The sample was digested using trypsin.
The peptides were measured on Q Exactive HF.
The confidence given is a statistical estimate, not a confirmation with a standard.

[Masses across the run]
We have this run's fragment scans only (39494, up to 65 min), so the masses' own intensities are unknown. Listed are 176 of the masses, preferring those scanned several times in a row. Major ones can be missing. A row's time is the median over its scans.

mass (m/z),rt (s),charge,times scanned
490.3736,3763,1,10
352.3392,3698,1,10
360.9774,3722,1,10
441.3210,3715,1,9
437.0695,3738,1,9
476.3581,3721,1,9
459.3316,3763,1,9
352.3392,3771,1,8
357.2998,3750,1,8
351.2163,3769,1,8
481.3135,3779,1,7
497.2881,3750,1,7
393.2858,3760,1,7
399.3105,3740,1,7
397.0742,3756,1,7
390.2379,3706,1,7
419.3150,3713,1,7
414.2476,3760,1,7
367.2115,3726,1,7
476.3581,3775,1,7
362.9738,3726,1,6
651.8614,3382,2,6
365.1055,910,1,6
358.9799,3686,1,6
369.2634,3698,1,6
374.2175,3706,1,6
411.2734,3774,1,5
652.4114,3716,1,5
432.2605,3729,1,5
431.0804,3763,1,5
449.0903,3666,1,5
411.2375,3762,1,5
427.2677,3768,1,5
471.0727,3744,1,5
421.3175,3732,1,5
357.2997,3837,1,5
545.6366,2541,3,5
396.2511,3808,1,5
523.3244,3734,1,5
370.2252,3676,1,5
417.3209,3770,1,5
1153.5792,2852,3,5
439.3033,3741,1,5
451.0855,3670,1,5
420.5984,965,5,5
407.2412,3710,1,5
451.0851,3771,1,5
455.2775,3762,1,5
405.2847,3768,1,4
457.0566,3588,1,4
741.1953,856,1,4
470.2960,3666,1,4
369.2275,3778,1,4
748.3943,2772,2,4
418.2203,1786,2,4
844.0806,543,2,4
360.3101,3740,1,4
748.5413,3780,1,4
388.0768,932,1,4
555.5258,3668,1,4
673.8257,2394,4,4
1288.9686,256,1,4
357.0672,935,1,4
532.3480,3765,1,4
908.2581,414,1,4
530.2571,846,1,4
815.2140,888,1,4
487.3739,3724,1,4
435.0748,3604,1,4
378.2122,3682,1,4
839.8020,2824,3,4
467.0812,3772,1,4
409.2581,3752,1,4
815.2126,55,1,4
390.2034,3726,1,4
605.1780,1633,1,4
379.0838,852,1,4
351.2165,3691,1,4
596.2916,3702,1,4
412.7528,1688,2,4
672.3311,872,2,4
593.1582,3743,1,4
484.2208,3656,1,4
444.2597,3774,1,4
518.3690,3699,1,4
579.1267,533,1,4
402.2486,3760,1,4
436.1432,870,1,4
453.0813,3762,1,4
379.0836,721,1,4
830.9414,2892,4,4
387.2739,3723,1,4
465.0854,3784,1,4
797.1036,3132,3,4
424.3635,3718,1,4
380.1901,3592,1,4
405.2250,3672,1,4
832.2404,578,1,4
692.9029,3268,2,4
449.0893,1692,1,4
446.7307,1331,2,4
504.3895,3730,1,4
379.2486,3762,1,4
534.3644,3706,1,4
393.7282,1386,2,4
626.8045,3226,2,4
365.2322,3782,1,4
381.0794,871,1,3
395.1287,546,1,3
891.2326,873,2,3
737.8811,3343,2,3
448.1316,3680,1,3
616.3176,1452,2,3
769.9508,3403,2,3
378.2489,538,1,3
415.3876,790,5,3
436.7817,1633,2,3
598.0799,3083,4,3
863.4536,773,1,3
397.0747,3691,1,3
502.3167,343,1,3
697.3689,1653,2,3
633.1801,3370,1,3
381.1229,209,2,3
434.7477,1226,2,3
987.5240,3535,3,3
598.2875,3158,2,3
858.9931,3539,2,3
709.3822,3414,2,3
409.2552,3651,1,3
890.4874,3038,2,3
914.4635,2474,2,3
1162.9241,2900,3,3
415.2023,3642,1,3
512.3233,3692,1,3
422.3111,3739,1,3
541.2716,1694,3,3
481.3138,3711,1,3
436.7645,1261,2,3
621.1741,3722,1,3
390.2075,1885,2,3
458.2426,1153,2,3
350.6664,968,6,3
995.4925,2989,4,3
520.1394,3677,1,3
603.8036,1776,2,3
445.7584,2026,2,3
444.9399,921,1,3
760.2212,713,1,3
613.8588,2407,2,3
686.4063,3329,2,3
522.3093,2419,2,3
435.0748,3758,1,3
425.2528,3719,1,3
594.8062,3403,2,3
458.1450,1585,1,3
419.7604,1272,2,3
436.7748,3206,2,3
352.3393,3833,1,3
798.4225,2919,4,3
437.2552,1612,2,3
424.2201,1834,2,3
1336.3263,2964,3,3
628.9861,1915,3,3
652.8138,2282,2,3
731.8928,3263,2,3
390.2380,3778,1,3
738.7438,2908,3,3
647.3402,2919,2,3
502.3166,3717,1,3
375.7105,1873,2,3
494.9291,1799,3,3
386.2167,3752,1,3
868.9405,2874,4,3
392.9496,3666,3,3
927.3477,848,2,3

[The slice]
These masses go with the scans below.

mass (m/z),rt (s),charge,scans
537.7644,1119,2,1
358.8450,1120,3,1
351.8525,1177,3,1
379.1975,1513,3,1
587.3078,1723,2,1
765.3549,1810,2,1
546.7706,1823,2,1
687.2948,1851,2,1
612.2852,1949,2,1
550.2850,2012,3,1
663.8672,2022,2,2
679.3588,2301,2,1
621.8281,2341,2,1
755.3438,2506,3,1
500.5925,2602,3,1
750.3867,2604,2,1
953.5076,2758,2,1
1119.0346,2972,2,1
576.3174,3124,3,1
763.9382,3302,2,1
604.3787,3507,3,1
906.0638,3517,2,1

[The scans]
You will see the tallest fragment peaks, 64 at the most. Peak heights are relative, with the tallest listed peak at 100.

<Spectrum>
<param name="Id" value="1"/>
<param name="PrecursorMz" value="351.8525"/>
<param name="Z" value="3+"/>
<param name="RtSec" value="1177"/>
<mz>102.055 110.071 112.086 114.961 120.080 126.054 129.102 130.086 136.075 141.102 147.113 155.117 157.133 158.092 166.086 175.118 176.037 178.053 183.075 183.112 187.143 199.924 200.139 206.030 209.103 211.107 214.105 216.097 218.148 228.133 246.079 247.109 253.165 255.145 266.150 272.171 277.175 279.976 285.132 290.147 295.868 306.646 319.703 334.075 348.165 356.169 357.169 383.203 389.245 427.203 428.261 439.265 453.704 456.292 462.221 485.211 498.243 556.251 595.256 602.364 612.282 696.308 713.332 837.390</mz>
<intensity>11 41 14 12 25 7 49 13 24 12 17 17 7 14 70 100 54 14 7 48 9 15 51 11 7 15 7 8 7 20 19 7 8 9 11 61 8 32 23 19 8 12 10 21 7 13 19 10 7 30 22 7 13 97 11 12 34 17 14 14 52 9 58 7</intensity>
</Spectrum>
Assignment: LNLTNAHDR
Est. probability: 99%
Peak labels:
175.118	y(1)
290.147	y(2)
427.203	y(3)
214.105	y(3)++
498.243	y(4)
612.282	y(5)
306.646	y(5)++
713.332	y(6)
357.169	y(6)++
228.133	b(2)
158.092	y(1)-NH3
595.256	y(5)-NH3
696.308	y(6)-NH3
348.165	y(6)-H2O++
462.221	y(8)-NH3++
211.107	b(2)-NH3
200.139	a(2)
110.071	Imm-H
112.086	Imm-R-NH3

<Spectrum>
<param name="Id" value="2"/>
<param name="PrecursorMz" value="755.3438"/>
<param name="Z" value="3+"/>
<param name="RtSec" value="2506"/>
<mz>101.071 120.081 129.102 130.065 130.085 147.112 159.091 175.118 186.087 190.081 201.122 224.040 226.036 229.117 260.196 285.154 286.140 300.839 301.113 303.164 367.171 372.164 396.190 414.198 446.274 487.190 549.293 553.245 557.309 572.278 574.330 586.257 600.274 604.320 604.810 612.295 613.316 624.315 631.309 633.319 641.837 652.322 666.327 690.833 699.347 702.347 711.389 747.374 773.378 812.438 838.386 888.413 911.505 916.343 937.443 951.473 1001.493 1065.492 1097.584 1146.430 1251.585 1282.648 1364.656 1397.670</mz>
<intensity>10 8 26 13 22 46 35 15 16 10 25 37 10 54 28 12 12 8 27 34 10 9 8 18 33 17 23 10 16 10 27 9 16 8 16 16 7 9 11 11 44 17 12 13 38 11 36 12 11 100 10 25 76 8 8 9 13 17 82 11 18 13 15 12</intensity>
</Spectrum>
Assignment: TEFDHDNGFTVLDAAQVNDR
Est. probability: 90%
Peak labels:
175.118	y(1)
631.309	y(5)
702.347	y(6)
773.378	y(7)
888.413	y(8)
1001.493	y(9)
916.343	b(8)
666.327	y(12)-NH3++
1146.430	b(10)-H2O
101.071	Imm-Q
120.081	Imm-F
Looks chimeric with: IDGQWVTHQWLK, charge 2, m/z 755.89; its peaks: y(1) 147.112, b(2) 229.117, y(2) 260.196, b(4) 414.198, y(3) 446.274, y(4) 574.330, b(5) 600.274, y(5) 711.389, y(6) 812.438, y(7) 911.505, b(8) 937.443, y(8) 1097.584, b(10) 1251.585, b(11) 1364.656

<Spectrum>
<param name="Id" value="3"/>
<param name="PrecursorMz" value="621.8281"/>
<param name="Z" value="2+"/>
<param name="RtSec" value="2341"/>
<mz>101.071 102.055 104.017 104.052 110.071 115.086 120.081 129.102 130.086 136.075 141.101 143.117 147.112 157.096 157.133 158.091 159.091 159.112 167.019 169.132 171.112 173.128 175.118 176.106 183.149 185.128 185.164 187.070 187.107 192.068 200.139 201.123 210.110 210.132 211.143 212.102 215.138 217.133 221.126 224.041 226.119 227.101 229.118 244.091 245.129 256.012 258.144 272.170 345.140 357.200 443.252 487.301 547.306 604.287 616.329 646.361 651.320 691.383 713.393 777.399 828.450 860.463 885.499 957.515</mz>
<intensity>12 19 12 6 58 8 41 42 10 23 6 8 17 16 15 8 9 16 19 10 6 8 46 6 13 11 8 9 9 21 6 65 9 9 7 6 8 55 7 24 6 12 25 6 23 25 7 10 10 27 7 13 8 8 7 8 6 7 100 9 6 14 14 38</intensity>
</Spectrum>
Assignment: VGEPFPELAQR
Est. probability: 99%
Peak labels:
175.118	y(1)
487.301	y(4)
713.393	y(6)
357.200	y(6)++
860.463	y(7)
957.515	y(8)
157.096	b(2)
158.091	y(1)-NH3
129.102	a(2)
258.144	a(3)
101.071	Imm-Q
102.055	Imm-E
120.081	Imm-F

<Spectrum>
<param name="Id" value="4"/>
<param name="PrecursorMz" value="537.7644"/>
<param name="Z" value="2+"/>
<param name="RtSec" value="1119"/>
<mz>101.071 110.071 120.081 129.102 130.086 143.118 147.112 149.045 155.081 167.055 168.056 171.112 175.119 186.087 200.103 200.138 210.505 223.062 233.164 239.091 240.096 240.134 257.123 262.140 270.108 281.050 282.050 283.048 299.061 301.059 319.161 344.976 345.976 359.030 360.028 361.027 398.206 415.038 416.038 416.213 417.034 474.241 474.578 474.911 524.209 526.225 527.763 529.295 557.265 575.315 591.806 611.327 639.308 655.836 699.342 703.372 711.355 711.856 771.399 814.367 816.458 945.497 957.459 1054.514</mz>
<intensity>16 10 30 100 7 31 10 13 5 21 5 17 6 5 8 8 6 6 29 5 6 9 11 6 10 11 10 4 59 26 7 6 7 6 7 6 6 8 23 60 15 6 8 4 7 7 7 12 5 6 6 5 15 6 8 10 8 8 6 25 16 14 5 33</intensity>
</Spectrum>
Assignment: FIDAAHESGK
Est. probability: 90%
Peak labels:
147.112	y(1)
557.265	y(5)
699.342	y(7)
814.367	y(8)
129.102	y(1)-H2O
130.086	y(1)-NH3
319.161	b(6)-H2O++
233.164	a(2)
110.071	Imm-H
120.081	Imm-F

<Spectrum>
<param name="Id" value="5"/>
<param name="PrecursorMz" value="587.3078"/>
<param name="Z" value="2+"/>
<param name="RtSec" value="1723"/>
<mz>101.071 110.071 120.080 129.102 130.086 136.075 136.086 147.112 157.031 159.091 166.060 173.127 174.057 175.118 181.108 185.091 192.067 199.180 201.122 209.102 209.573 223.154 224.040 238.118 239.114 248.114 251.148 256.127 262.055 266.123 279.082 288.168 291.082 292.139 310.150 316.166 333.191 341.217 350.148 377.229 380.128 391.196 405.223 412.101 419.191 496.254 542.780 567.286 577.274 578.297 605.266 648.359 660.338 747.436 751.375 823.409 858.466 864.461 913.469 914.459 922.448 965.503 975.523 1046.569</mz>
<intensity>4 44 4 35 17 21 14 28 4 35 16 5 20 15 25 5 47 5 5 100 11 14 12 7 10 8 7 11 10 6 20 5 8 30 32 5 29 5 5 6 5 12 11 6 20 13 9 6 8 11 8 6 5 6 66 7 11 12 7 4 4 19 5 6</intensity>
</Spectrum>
Assignment: AHTIPSAYWK
Est. probability: 99%
Peak labels:
147.112	y(1)
333.191	y(2)
496.254	y(3)
567.286	y(4)
751.375	y(6)
864.461	y(7)
965.503	y(8)
209.102	b(2)
310.150	b(3)
129.102	y(1)-H2O
130.086	y(1)-NH3
316.166	y(2)-NH3
542.780	y(9)-H2O++
292.139	b(3)-H2O
405.223	b(4)-H2O
660.338	b(7)-H2O
823.409	b(8)-H2O
181.108	a(2)
578.297	precursor-H2O++
185.091	PS internal
238.118	PSA-H2O internal
239.114	HT internal
256.127	PSA internal
350.148	YW internal
419.191	PSAY internal
605.266	PSAYW internal
110.071	Imm-H
136.075	Imm-Y
159.091	Imm-W

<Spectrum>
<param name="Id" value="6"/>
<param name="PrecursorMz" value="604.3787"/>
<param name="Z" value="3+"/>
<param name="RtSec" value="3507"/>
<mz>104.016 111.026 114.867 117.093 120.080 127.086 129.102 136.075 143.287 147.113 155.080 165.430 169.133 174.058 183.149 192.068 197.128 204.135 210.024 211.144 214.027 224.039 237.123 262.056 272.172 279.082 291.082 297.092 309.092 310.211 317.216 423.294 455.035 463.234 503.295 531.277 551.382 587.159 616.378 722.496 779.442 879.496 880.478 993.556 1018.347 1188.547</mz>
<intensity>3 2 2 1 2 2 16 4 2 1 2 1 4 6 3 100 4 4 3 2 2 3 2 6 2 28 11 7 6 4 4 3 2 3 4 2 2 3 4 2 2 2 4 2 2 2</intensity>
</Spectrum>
Assignment: IKPVLLGPLTYLWLGK
Est. probability: 90%
Peak labels:
147.113	y(1)
204.135	y(2)
317.216	y(3)
503.295	y(4)
616.378	y(5)
779.442	y(6)
880.478	y(7)
993.556	y(8)
551.382	b(5)
129.102	y(1)-H2O
211.144	b(4)-NH3++
136.075	Imm-Y

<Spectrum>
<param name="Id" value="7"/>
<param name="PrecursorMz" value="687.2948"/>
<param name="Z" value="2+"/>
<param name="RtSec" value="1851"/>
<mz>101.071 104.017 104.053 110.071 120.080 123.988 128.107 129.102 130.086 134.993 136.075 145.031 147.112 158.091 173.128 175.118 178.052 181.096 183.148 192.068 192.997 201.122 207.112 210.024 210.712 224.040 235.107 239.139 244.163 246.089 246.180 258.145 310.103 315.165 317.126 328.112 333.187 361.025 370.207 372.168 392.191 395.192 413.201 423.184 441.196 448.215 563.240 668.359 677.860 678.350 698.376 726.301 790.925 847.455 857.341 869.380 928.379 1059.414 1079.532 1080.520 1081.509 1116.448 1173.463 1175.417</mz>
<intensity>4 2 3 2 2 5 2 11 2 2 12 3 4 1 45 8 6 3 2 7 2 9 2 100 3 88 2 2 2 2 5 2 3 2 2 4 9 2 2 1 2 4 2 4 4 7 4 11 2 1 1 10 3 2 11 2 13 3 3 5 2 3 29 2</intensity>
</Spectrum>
Assignment: TVGGMAMYDDSAR
Est. probability: 99%
Peak labels:
175.118	y(1)
333.187	y(3)
448.215	y(4)
563.240	y(5)
726.301	y(6)
857.341	y(7)
928.379	y(8)
1059.414	y(9)
1116.448	y(10)
1173.463	y(11)
201.122	b(2)
258.145	b(3)
315.165	b(4)
158.091	y(1)-NH3
173.128	a(2)
246.089	GGM internal
317.126	GGMA internal
104.053	Imm-M
136.075	Imm-Y

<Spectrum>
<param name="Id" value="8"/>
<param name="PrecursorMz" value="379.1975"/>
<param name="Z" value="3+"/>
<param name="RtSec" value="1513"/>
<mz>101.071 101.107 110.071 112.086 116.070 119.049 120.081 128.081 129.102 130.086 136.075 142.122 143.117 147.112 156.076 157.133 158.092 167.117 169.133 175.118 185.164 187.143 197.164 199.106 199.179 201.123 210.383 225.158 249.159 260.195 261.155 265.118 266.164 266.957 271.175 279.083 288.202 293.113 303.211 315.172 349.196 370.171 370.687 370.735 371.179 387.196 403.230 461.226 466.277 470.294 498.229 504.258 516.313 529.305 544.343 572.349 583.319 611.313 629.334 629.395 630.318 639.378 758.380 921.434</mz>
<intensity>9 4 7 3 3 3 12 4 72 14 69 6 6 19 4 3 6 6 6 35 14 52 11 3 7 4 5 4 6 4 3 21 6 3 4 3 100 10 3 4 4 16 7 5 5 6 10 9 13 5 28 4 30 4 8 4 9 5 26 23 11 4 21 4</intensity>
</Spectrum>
Assignment: TIYEYYKR
Est. probability: 99%
Peak labels:
175.118	y(1)
303.211	y(2)
466.277	y(3)
629.334	y(4)
315.172	y(4)++
758.380	y(5)
921.434	y(6)
461.226	y(6)++
158.092	y(1)-NH3
370.687	y(5)-H2O++
371.179	y(5)-NH3++
187.143	a(2)
101.107	Imm-K
112.086	Imm-R-NH3
136.075	Imm-Y

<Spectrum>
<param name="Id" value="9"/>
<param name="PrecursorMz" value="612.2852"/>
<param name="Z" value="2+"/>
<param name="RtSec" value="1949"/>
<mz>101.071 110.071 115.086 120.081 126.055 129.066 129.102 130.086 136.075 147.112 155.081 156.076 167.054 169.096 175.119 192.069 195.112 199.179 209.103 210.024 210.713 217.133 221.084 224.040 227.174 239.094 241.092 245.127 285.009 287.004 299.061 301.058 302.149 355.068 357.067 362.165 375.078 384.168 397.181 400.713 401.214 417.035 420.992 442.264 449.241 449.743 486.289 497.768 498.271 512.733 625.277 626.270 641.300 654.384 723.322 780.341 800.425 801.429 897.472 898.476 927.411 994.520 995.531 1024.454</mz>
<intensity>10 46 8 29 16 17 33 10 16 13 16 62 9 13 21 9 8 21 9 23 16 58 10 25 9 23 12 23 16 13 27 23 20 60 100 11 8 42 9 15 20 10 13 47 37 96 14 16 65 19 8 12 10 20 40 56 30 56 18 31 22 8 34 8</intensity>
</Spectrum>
Assignment: AGAPFGPGANPMH
Est. probability: 99%
Peak labels:
156.076	y(1)
384.168	y(3)
626.270	y(6)
723.322	y(7)
362.165	y(7)++
780.341	y(8)
927.411	y(9)
1024.454	y(10)
512.733	y(10)++
129.066	b(2)
101.071	a(2)
302.149	PFG internal
110.071	Imm-H
120.081	Imm-F

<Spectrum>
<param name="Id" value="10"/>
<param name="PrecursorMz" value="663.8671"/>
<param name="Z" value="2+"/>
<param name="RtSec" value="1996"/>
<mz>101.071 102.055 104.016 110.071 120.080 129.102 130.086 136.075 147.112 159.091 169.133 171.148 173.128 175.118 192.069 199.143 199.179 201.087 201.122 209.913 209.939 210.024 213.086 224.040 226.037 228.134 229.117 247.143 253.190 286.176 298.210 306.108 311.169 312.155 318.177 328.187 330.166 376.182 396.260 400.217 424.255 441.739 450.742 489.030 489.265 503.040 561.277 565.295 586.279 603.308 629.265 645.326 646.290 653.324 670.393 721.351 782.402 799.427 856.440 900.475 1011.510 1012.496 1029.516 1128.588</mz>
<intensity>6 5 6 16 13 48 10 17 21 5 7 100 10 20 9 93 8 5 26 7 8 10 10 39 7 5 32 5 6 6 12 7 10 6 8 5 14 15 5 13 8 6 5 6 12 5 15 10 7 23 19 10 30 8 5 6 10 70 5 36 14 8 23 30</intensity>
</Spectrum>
Assignment: VVVETPVNLNDK
Est. probability: 99%
Peak labels:
147.112	y(1)
376.182	y(3)
489.265	y(4)
603.308	y(5)
799.427	y(7)
400.217	y(7)++
900.475	y(8)
450.742	y(8)++
1029.516	y(9)
1128.588	y(10)
199.143	b(2)
298.210	b(3)
129.102	y(1)-H2O
130.086	y(1)-NH3
586.279	y(5)-NH3
782.402	y(7)-NH3
441.739	y(8)-H2O++
1011.510	y(9)-H2O
1012.496	y(9)-NH3
171.148	a(2)
201.122	VE-CO internal
228.134	NL internal
229.117	VE internal
311.169	PVN internal
312.155	VET-H2O internal
328.187	VVE internal
330.166	VET internal
424.255	PVNL internal
653.324	PVNLND internal
102.055	Imm-E

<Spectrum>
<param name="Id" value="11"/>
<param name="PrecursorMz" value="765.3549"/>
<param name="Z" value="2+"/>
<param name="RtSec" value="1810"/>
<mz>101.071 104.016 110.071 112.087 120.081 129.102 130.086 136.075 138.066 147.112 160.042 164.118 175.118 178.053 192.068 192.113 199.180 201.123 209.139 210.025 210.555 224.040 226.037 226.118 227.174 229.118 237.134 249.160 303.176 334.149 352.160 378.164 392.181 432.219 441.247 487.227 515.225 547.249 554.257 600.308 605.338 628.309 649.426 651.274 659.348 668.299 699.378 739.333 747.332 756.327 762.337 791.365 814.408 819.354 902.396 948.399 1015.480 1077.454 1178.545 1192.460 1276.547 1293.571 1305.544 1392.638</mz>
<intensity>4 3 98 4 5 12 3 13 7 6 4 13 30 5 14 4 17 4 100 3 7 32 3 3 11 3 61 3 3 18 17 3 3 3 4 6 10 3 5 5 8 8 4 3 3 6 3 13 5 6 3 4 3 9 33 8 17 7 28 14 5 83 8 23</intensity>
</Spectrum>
Assignment: HVDYLYANSYER
Est. probability: 99%
Peak labels:
175.118	y(1)
554.257	y(4)
668.299	y(5)
739.333	y(6)
902.396	y(7)
1015.480	y(8)
1178.545	y(9)
1293.571	y(10)
1392.638	y(11)
237.134	b(2)
352.160	b(3)
515.225	b(4)
628.309	b(5)
791.365	b(6)
651.274	y(5)-NH3
1276.547	y(10)-NH3
334.149	b(3)-H2O
209.139	a(2)
487.227	a(4)
600.308	a(5)
378.164	VDY internal
392.181	DYL internal
110.071	Imm-H
112.087	Imm-R-NH3
136.075	Imm-Y

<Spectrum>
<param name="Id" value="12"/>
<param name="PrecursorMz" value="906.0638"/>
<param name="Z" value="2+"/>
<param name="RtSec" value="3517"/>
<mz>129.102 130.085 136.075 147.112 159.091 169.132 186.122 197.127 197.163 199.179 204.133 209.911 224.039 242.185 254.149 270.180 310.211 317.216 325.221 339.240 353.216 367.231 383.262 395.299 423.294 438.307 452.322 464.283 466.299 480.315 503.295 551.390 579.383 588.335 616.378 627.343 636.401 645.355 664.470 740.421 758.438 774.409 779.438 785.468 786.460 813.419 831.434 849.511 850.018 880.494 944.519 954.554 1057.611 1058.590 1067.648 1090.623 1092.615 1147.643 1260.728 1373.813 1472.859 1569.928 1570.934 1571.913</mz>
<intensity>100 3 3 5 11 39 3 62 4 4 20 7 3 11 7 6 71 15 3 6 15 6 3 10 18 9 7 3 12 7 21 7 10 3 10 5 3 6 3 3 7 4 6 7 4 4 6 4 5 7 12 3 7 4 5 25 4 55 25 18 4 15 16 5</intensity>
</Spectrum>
Same neutral mass as scan 6, at another charge and at about the same time. Recurring here: that scan's b(5), y(1), y(2), y(3), y(4), y(5), y(6) and y(7).
Assignment: IKPVLLGPLTYLWLGK
Est. probability: 99%
Peak labels:
147.112	y(1)
204.133	y(2)
317.216	y(3)
503.295	y(4)
616.378	y(5)
779.438	y(6)
880.494	y(7)
1090.623	y(9)
1147.643	y(10)
1260.728	y(11)
1373.813	y(12)
1569.928	y(14)
785.468	y(14)++
849.511	y(15)++
242.185	b(2)
339.240	b(3)
438.307	b(4)
551.390	b(5)
664.470	b(6)
129.102	y(1)-H2O
130.085	y(1)-NH3
186.122	y(2)-H2O
310.211	PVL internal
325.221	KPV internal
383.262	VLLG internal
423.294	PVLL internal
480.315	PVLLG internal
588.335	PLTYL internal
774.409	PLTYLW internal
136.075	Imm-Y
159.091	Imm-W
850.018	y(15)++ isotope
1570.934	y(14) isotope

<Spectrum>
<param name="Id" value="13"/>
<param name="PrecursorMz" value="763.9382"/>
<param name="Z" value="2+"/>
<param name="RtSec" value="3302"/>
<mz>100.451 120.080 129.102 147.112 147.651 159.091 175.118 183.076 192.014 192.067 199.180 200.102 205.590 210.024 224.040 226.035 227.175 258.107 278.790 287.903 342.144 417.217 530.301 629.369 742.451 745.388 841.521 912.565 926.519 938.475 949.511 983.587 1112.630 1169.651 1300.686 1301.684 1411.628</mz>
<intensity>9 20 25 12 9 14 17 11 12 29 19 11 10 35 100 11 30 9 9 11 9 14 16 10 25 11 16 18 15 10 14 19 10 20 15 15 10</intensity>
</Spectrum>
Assignment: LLMGEAAVLVLGGQR
Est. probability: 99%
Peak labels:
175.118	y(1)
417.217	y(4)
530.301	y(5)
629.369	y(6)
742.451	y(7)
841.521	y(8)
912.565	y(9)
983.587	y(10)
1112.630	y(11)
1169.651	y(12)
1300.686	y(13)
227.175	b(2)
199.180	a(2)
258.107	GEA internal
1301.684	y(13) isotope

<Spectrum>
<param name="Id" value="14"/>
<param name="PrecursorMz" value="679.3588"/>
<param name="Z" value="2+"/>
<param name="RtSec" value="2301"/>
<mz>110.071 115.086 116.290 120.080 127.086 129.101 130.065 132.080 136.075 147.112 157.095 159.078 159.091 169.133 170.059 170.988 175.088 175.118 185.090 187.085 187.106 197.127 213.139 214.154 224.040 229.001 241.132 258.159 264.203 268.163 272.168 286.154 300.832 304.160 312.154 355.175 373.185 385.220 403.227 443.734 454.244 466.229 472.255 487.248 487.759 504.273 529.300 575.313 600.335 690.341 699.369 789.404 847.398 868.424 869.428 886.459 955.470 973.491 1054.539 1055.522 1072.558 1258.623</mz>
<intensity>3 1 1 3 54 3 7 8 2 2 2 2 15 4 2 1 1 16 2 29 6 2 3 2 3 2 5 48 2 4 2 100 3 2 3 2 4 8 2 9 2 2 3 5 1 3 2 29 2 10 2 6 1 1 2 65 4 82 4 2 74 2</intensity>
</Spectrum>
Assignment: VWVSPVDATVER
Est. probability: 99%
Peak labels:
175.118	y(1)
304.160	y(2)
403.227	y(3)
504.273	y(4)
575.313	y(5)
690.341	y(6)
789.404	y(7)
886.459	y(8)
443.734	y(8)++
973.491	y(9)
487.248	y(9)++
1072.558	y(10)
1258.623	y(11)
286.154	b(2)
385.220	b(3)
472.255	b(4)
955.470	b(9)
1054.539	b(10)
869.428	y(8)-NH3
1055.522	y(10)-NH3
454.244	b(4)-H2O
258.159	a(2)
157.095	SP-CO internal
169.133	PV-CO internal
185.090	SP internal
187.106	VS internal
197.127	PV internal
312.154	PVD internal
355.175	WVS-H2O internal
373.185	WVS internal
159.091	Imm-W

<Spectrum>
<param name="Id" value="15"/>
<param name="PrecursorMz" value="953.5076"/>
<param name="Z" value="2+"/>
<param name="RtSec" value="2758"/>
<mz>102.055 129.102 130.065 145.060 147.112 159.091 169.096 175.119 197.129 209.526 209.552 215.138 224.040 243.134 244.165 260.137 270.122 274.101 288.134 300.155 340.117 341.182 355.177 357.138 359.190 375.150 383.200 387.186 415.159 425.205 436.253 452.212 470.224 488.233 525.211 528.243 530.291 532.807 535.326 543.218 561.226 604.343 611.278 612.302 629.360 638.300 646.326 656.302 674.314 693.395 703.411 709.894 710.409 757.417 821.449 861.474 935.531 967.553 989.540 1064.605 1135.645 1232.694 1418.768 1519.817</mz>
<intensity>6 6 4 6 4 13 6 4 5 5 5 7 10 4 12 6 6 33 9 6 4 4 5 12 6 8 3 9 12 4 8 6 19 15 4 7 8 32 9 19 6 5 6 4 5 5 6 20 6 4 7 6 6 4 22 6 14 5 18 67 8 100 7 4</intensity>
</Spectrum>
Assignment: SGEITWPAPPIQVSAQPK
Est. probability: 99%
Peak labels:
147.112	y(1)
244.165	y(2)
530.291	y(5)
629.360	y(6)
757.417	y(7)
967.553	y(9)
1064.605	y(10)
532.807	y(10)++
1135.645	y(11)
1232.694	y(12)
1418.768	y(13)
709.894	y(13)++
1519.817	y(14)
145.060	b(2)
274.101	b(3)
387.186	b(4)
488.233	b(5)
674.314	b(6)
129.102	y(1)-H2O
470.224	b(5)-H2O
656.302	b(6)-H2O
359.190	a(4)
169.096	PA internal
197.129	IT-H2O internal
215.138	IT internal
243.134	EI internal
260.137	TW-CO internal
270.122	TW-H2O internal
288.134	TW internal
300.155	GEI internal
355.177	WPA internal
436.253	PPIQ internal
535.326	PPIQV internal
604.343	PAPPIQ internal
102.055	Imm-E
159.091	Imm-W

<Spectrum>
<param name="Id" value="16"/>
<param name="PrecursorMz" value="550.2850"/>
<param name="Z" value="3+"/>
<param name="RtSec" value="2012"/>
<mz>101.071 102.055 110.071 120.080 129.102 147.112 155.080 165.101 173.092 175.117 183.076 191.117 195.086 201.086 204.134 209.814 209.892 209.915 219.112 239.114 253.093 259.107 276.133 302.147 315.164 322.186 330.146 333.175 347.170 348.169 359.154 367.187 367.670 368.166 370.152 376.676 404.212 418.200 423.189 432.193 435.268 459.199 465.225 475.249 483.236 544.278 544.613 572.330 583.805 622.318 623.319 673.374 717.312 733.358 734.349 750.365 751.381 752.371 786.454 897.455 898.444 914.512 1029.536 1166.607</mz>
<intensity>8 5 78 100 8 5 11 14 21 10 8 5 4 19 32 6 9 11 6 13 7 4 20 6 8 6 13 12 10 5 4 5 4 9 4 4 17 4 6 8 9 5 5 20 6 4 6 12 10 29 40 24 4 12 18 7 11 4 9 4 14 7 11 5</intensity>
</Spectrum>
Assignment: HTMIHDQITHLFR
Est. probability: 99%
Peak labels:
175.117	y(1)
322.186	y(2)
435.268	y(3)
572.330	y(4)
673.374	y(5)
786.454	y(6)
914.512	y(7)
1029.536	y(8)
1166.607	y(9)
583.805	y(9)++
239.114	b(2)
370.152	b(3)
483.236	b(4)
368.166	b(6)++
432.193	b(7)++
465.225	b(4)-H2O
717.312	b(6)-H2O
359.154	b(6)-H2O++
423.189	b(7)-H2O++
544.278	precursor-H2O+++
544.613	precursor-NH3+++
253.093	HD internal
101.071	Imm-Q
110.071	Imm-H
120.080	Imm-F
Looks chimeric with: EAFQFAAEGK, charge 2, m/z 549.27; its peaks: y(1) 147.112, b(2) 201.086, y(2) 204.134, y(3) 333.175, y(4) 404.212, y(5) 475.249, y(6) 622.318

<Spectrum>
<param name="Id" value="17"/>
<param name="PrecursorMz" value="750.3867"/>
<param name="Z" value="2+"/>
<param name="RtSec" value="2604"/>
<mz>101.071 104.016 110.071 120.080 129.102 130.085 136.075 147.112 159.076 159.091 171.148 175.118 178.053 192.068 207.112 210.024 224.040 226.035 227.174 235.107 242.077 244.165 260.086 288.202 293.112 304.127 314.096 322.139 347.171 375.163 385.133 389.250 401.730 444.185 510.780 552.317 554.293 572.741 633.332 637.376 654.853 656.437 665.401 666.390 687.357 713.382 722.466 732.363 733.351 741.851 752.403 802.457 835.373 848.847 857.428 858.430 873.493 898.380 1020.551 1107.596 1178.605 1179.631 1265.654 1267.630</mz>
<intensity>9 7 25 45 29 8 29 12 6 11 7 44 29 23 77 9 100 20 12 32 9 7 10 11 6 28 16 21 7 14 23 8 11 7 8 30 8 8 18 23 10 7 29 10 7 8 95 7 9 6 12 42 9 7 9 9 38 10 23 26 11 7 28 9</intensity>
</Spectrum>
Assignment: SFSASFAHIYTLR
Est. probability: 99%
Peak labels:
175.118	y(1)
288.202	y(2)
389.250	y(3)
552.317	y(4)
665.401	y(5)
802.457	y(6)
401.730	y(6)++
873.493	y(7)
1020.551	y(8)
510.780	y(8)++
1107.596	y(9)
554.293	y(9)++
1265.654	y(11)
633.332	y(11)++
235.107	b(2)
322.139	b(3)
835.373	b(8)
304.127	b(3)-H2O
375.163	b(4)-H2O
207.112	a(2)
159.076	SA internal
110.071	Imm-H
120.080	Imm-F
136.075	Imm-Y

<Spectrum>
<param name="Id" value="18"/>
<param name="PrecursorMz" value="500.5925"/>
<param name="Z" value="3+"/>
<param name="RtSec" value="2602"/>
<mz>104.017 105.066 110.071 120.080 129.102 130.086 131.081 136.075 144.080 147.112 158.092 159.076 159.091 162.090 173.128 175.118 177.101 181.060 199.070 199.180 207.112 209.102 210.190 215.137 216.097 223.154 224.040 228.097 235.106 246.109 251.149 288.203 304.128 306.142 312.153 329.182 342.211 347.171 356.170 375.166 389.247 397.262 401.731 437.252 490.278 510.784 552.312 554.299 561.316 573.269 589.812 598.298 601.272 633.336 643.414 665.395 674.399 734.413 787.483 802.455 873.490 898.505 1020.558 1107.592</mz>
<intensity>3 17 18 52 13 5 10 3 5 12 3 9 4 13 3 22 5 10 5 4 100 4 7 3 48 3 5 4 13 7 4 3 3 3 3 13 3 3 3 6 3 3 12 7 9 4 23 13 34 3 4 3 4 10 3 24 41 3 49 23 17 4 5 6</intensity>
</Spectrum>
The same neutral mass as scan 17, in a different charge state and at about the same time. The peaks in common include that scan's y(6), y(6)++, y(7), y(8), y(8)++, y(9), y(9)++ and y(11)++.
Assignment: SFSASFAHIYTLR
Est. probability: 99%
Peak labels:
175.118	y(1)
288.203	y(2)
389.247	y(3)
552.312	y(4)
665.395	y(5)
802.455	y(6)
401.731	y(6)++
873.490	y(7)
437.252	y(7)++
1020.558	y(8)
510.784	y(8)++
1107.592	y(9)
554.299	y(9)++
589.812	y(10)++
633.336	y(11)++
235.106	b(2)
158.092	y(1)-NH3
304.128	b(3)-H2O
375.166	b(4)-H2O
207.112	a(2)
131.081	SA-CO internal
159.076	SA internal
209.102	AH internal
215.137	TL internal
223.154	HI-CO internal
228.097	SAS-H2O internal
246.109	SAS internal
251.149	HI internal
306.142	FSA internal
356.170	FAH internal
110.071	Imm-H
120.080	Imm-F
136.075	Imm-Y

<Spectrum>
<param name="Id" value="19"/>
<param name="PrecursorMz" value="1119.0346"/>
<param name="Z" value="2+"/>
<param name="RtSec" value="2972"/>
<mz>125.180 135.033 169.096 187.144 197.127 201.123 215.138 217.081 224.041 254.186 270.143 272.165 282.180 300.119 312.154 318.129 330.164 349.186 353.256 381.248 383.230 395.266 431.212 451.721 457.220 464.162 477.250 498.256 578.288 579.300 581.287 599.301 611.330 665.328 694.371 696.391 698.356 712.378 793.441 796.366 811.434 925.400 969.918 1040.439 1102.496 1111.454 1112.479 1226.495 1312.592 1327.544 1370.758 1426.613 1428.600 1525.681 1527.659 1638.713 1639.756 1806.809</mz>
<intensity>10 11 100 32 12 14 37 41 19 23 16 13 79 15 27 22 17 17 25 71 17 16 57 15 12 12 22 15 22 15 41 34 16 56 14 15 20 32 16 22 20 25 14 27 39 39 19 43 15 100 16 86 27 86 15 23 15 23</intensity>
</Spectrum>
Assignment: LTDTPAIVVTDADEMSTQMAK
Est. probability: 99%
Peak labels:
349.186	y(3)
477.250	y(4)
578.288	y(5)
665.328	y(6)
796.366	y(7)
925.400	y(8)
1040.439	y(9)
1226.495	y(11)
1327.544	y(12)
1426.613	y(13)
1525.681	y(14)
215.138	b(2)
330.164	b(3)
431.212	b(4)
599.301	b(6)
712.378	b(7)
201.123	y(2)-NH3
197.127	b(2)-H2O
312.154	b(3)-H2O
581.287	b(6)-H2O
694.371	b(7)-H2O
793.441	b(8)-H2O
187.144	a(2)
169.096	PA internal
217.081	TD internal
270.143	TPA internal
282.180	PAI internal
300.119	TDT-H2O internal
318.129	TDT internal
381.248	PAIV internal
383.230	TPAI internal

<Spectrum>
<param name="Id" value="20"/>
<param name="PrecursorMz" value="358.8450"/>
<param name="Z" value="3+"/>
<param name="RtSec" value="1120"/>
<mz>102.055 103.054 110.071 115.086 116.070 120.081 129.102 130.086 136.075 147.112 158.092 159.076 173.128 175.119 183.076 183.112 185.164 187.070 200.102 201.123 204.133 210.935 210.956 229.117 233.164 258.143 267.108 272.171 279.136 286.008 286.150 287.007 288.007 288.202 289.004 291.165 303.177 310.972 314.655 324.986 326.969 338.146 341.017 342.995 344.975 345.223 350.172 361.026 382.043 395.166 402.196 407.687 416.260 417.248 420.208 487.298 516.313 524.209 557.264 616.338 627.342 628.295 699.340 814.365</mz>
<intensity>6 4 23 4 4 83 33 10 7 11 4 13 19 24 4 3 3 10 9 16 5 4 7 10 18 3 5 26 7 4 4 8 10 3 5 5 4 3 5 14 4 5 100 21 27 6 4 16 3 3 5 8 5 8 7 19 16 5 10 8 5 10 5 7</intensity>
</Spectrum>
Same neutral mass as scan 4, in a different charge state and at about the same time. Recurring here: that scan's y(1), y(5), y(7) and y(8).
Assignment: FIDAAHESGK
Est. probability: 99%
Peak labels:
147.112	y(1)
204.133	y(2)
291.165	y(3)
420.208	y(4)
557.264	y(5)
279.136	y(5)++
314.655	y(6)++
699.340	y(7)
350.172	y(7)++
814.365	y(8)
407.687	y(8)++
129.102	y(1)-H2O
130.086	y(1)-NH3
402.196	y(4)-H2O
233.164	a(2)
338.146	AHE internal
395.166	DAAH internal
102.055	Imm-E
110.071	Imm-H
120.081	Imm-F

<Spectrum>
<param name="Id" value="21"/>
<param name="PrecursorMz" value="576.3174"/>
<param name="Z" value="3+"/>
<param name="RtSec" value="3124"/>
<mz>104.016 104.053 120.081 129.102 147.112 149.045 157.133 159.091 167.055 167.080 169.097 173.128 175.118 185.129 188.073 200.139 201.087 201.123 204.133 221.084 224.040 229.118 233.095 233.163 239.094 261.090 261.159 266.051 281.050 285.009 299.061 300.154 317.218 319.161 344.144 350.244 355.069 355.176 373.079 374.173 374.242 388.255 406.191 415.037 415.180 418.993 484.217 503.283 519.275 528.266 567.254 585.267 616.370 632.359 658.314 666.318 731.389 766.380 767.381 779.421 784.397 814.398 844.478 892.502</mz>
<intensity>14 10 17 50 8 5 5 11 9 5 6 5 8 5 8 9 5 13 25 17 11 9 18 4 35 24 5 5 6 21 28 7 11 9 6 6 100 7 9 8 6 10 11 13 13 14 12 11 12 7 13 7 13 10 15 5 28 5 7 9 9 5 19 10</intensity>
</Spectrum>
Assignment: AKPAWETVLDIDALGK
Est. probability: 99%
Peak labels:
147.112	y(1)
204.133	y(2)
317.218	y(3)
388.255	y(4)
503.283	y(5)
616.370	y(6)
731.389	y(7)
844.478	y(8)
200.139	b(2)
784.397	b(7)
129.102	y(1)-H2O
666.318	b(6)-NH3
766.380	b(7)-H2O
767.381	b(7)-NH3
300.154	IDA internal
344.144	DID internal
355.176	PAW internal
415.180	DIDA internal
484.217	PAWE internal
585.267	PAWET internal
159.091	Imm-W

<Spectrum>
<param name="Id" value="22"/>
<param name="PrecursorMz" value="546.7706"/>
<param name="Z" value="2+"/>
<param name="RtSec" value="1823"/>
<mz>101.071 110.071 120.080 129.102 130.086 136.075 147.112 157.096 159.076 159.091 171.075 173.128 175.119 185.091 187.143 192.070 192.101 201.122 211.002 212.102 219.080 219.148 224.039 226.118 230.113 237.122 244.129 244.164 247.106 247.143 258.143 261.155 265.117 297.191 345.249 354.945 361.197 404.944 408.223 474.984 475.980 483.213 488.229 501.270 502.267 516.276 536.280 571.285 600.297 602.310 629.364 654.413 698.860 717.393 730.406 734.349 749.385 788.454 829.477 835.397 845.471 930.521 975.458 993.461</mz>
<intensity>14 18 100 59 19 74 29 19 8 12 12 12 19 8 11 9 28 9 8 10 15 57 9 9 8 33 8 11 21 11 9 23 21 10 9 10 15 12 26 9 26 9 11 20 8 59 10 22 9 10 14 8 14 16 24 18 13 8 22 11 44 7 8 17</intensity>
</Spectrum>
Assignment: VGTTYYFNK
Est. probability: 99%
Peak labels:
147.112	y(1)
261.155	y(2)
408.223	y(3)
571.285	y(4)
734.349	y(5)
835.397	y(6)
993.461	y(8)
157.096	b(2)
258.143	b(3)
130.086	y(1)-NH3
244.129	y(2)-NH3
975.458	y(8)-H2O
488.229	y(8)-H2O++
129.102	a(2)
120.080	Imm-F
136.075	Imm-Y

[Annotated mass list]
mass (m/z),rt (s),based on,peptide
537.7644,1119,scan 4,FIDAAHESGK
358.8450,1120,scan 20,FIDAAHESGK
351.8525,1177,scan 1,LNLTNAHDR
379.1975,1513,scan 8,TIYEYYKR
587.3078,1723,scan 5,AHTIPSAYWK
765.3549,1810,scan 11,HVDYLYANSYER
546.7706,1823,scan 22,VGTTYYFNK
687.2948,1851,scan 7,TVGGMAMYDDSAR
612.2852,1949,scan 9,AGAPFGPGANPMH
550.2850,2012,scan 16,HTMIHDQITHLFR
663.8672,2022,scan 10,VVVETPVNLNDK
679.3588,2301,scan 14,VWVSPVDATVER
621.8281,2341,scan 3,VGEPFPELAQR
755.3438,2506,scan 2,TEFDHDNGFTVLDAAQVNDR
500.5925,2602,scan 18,SFSASFAHIYTLR
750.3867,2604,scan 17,SFSASFAHIYTLR
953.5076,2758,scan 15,SGEITWPAPPIQVSAQPK
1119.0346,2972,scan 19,LTDTPAIVVTDADEMSTQMAK
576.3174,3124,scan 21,AKPAWETVLDIDALGK
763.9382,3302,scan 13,LLMGEAAVLVLGGQR
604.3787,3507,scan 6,IKPVLLGPLTYLWLGK
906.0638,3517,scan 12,IKPVLLGPLTYLWLGK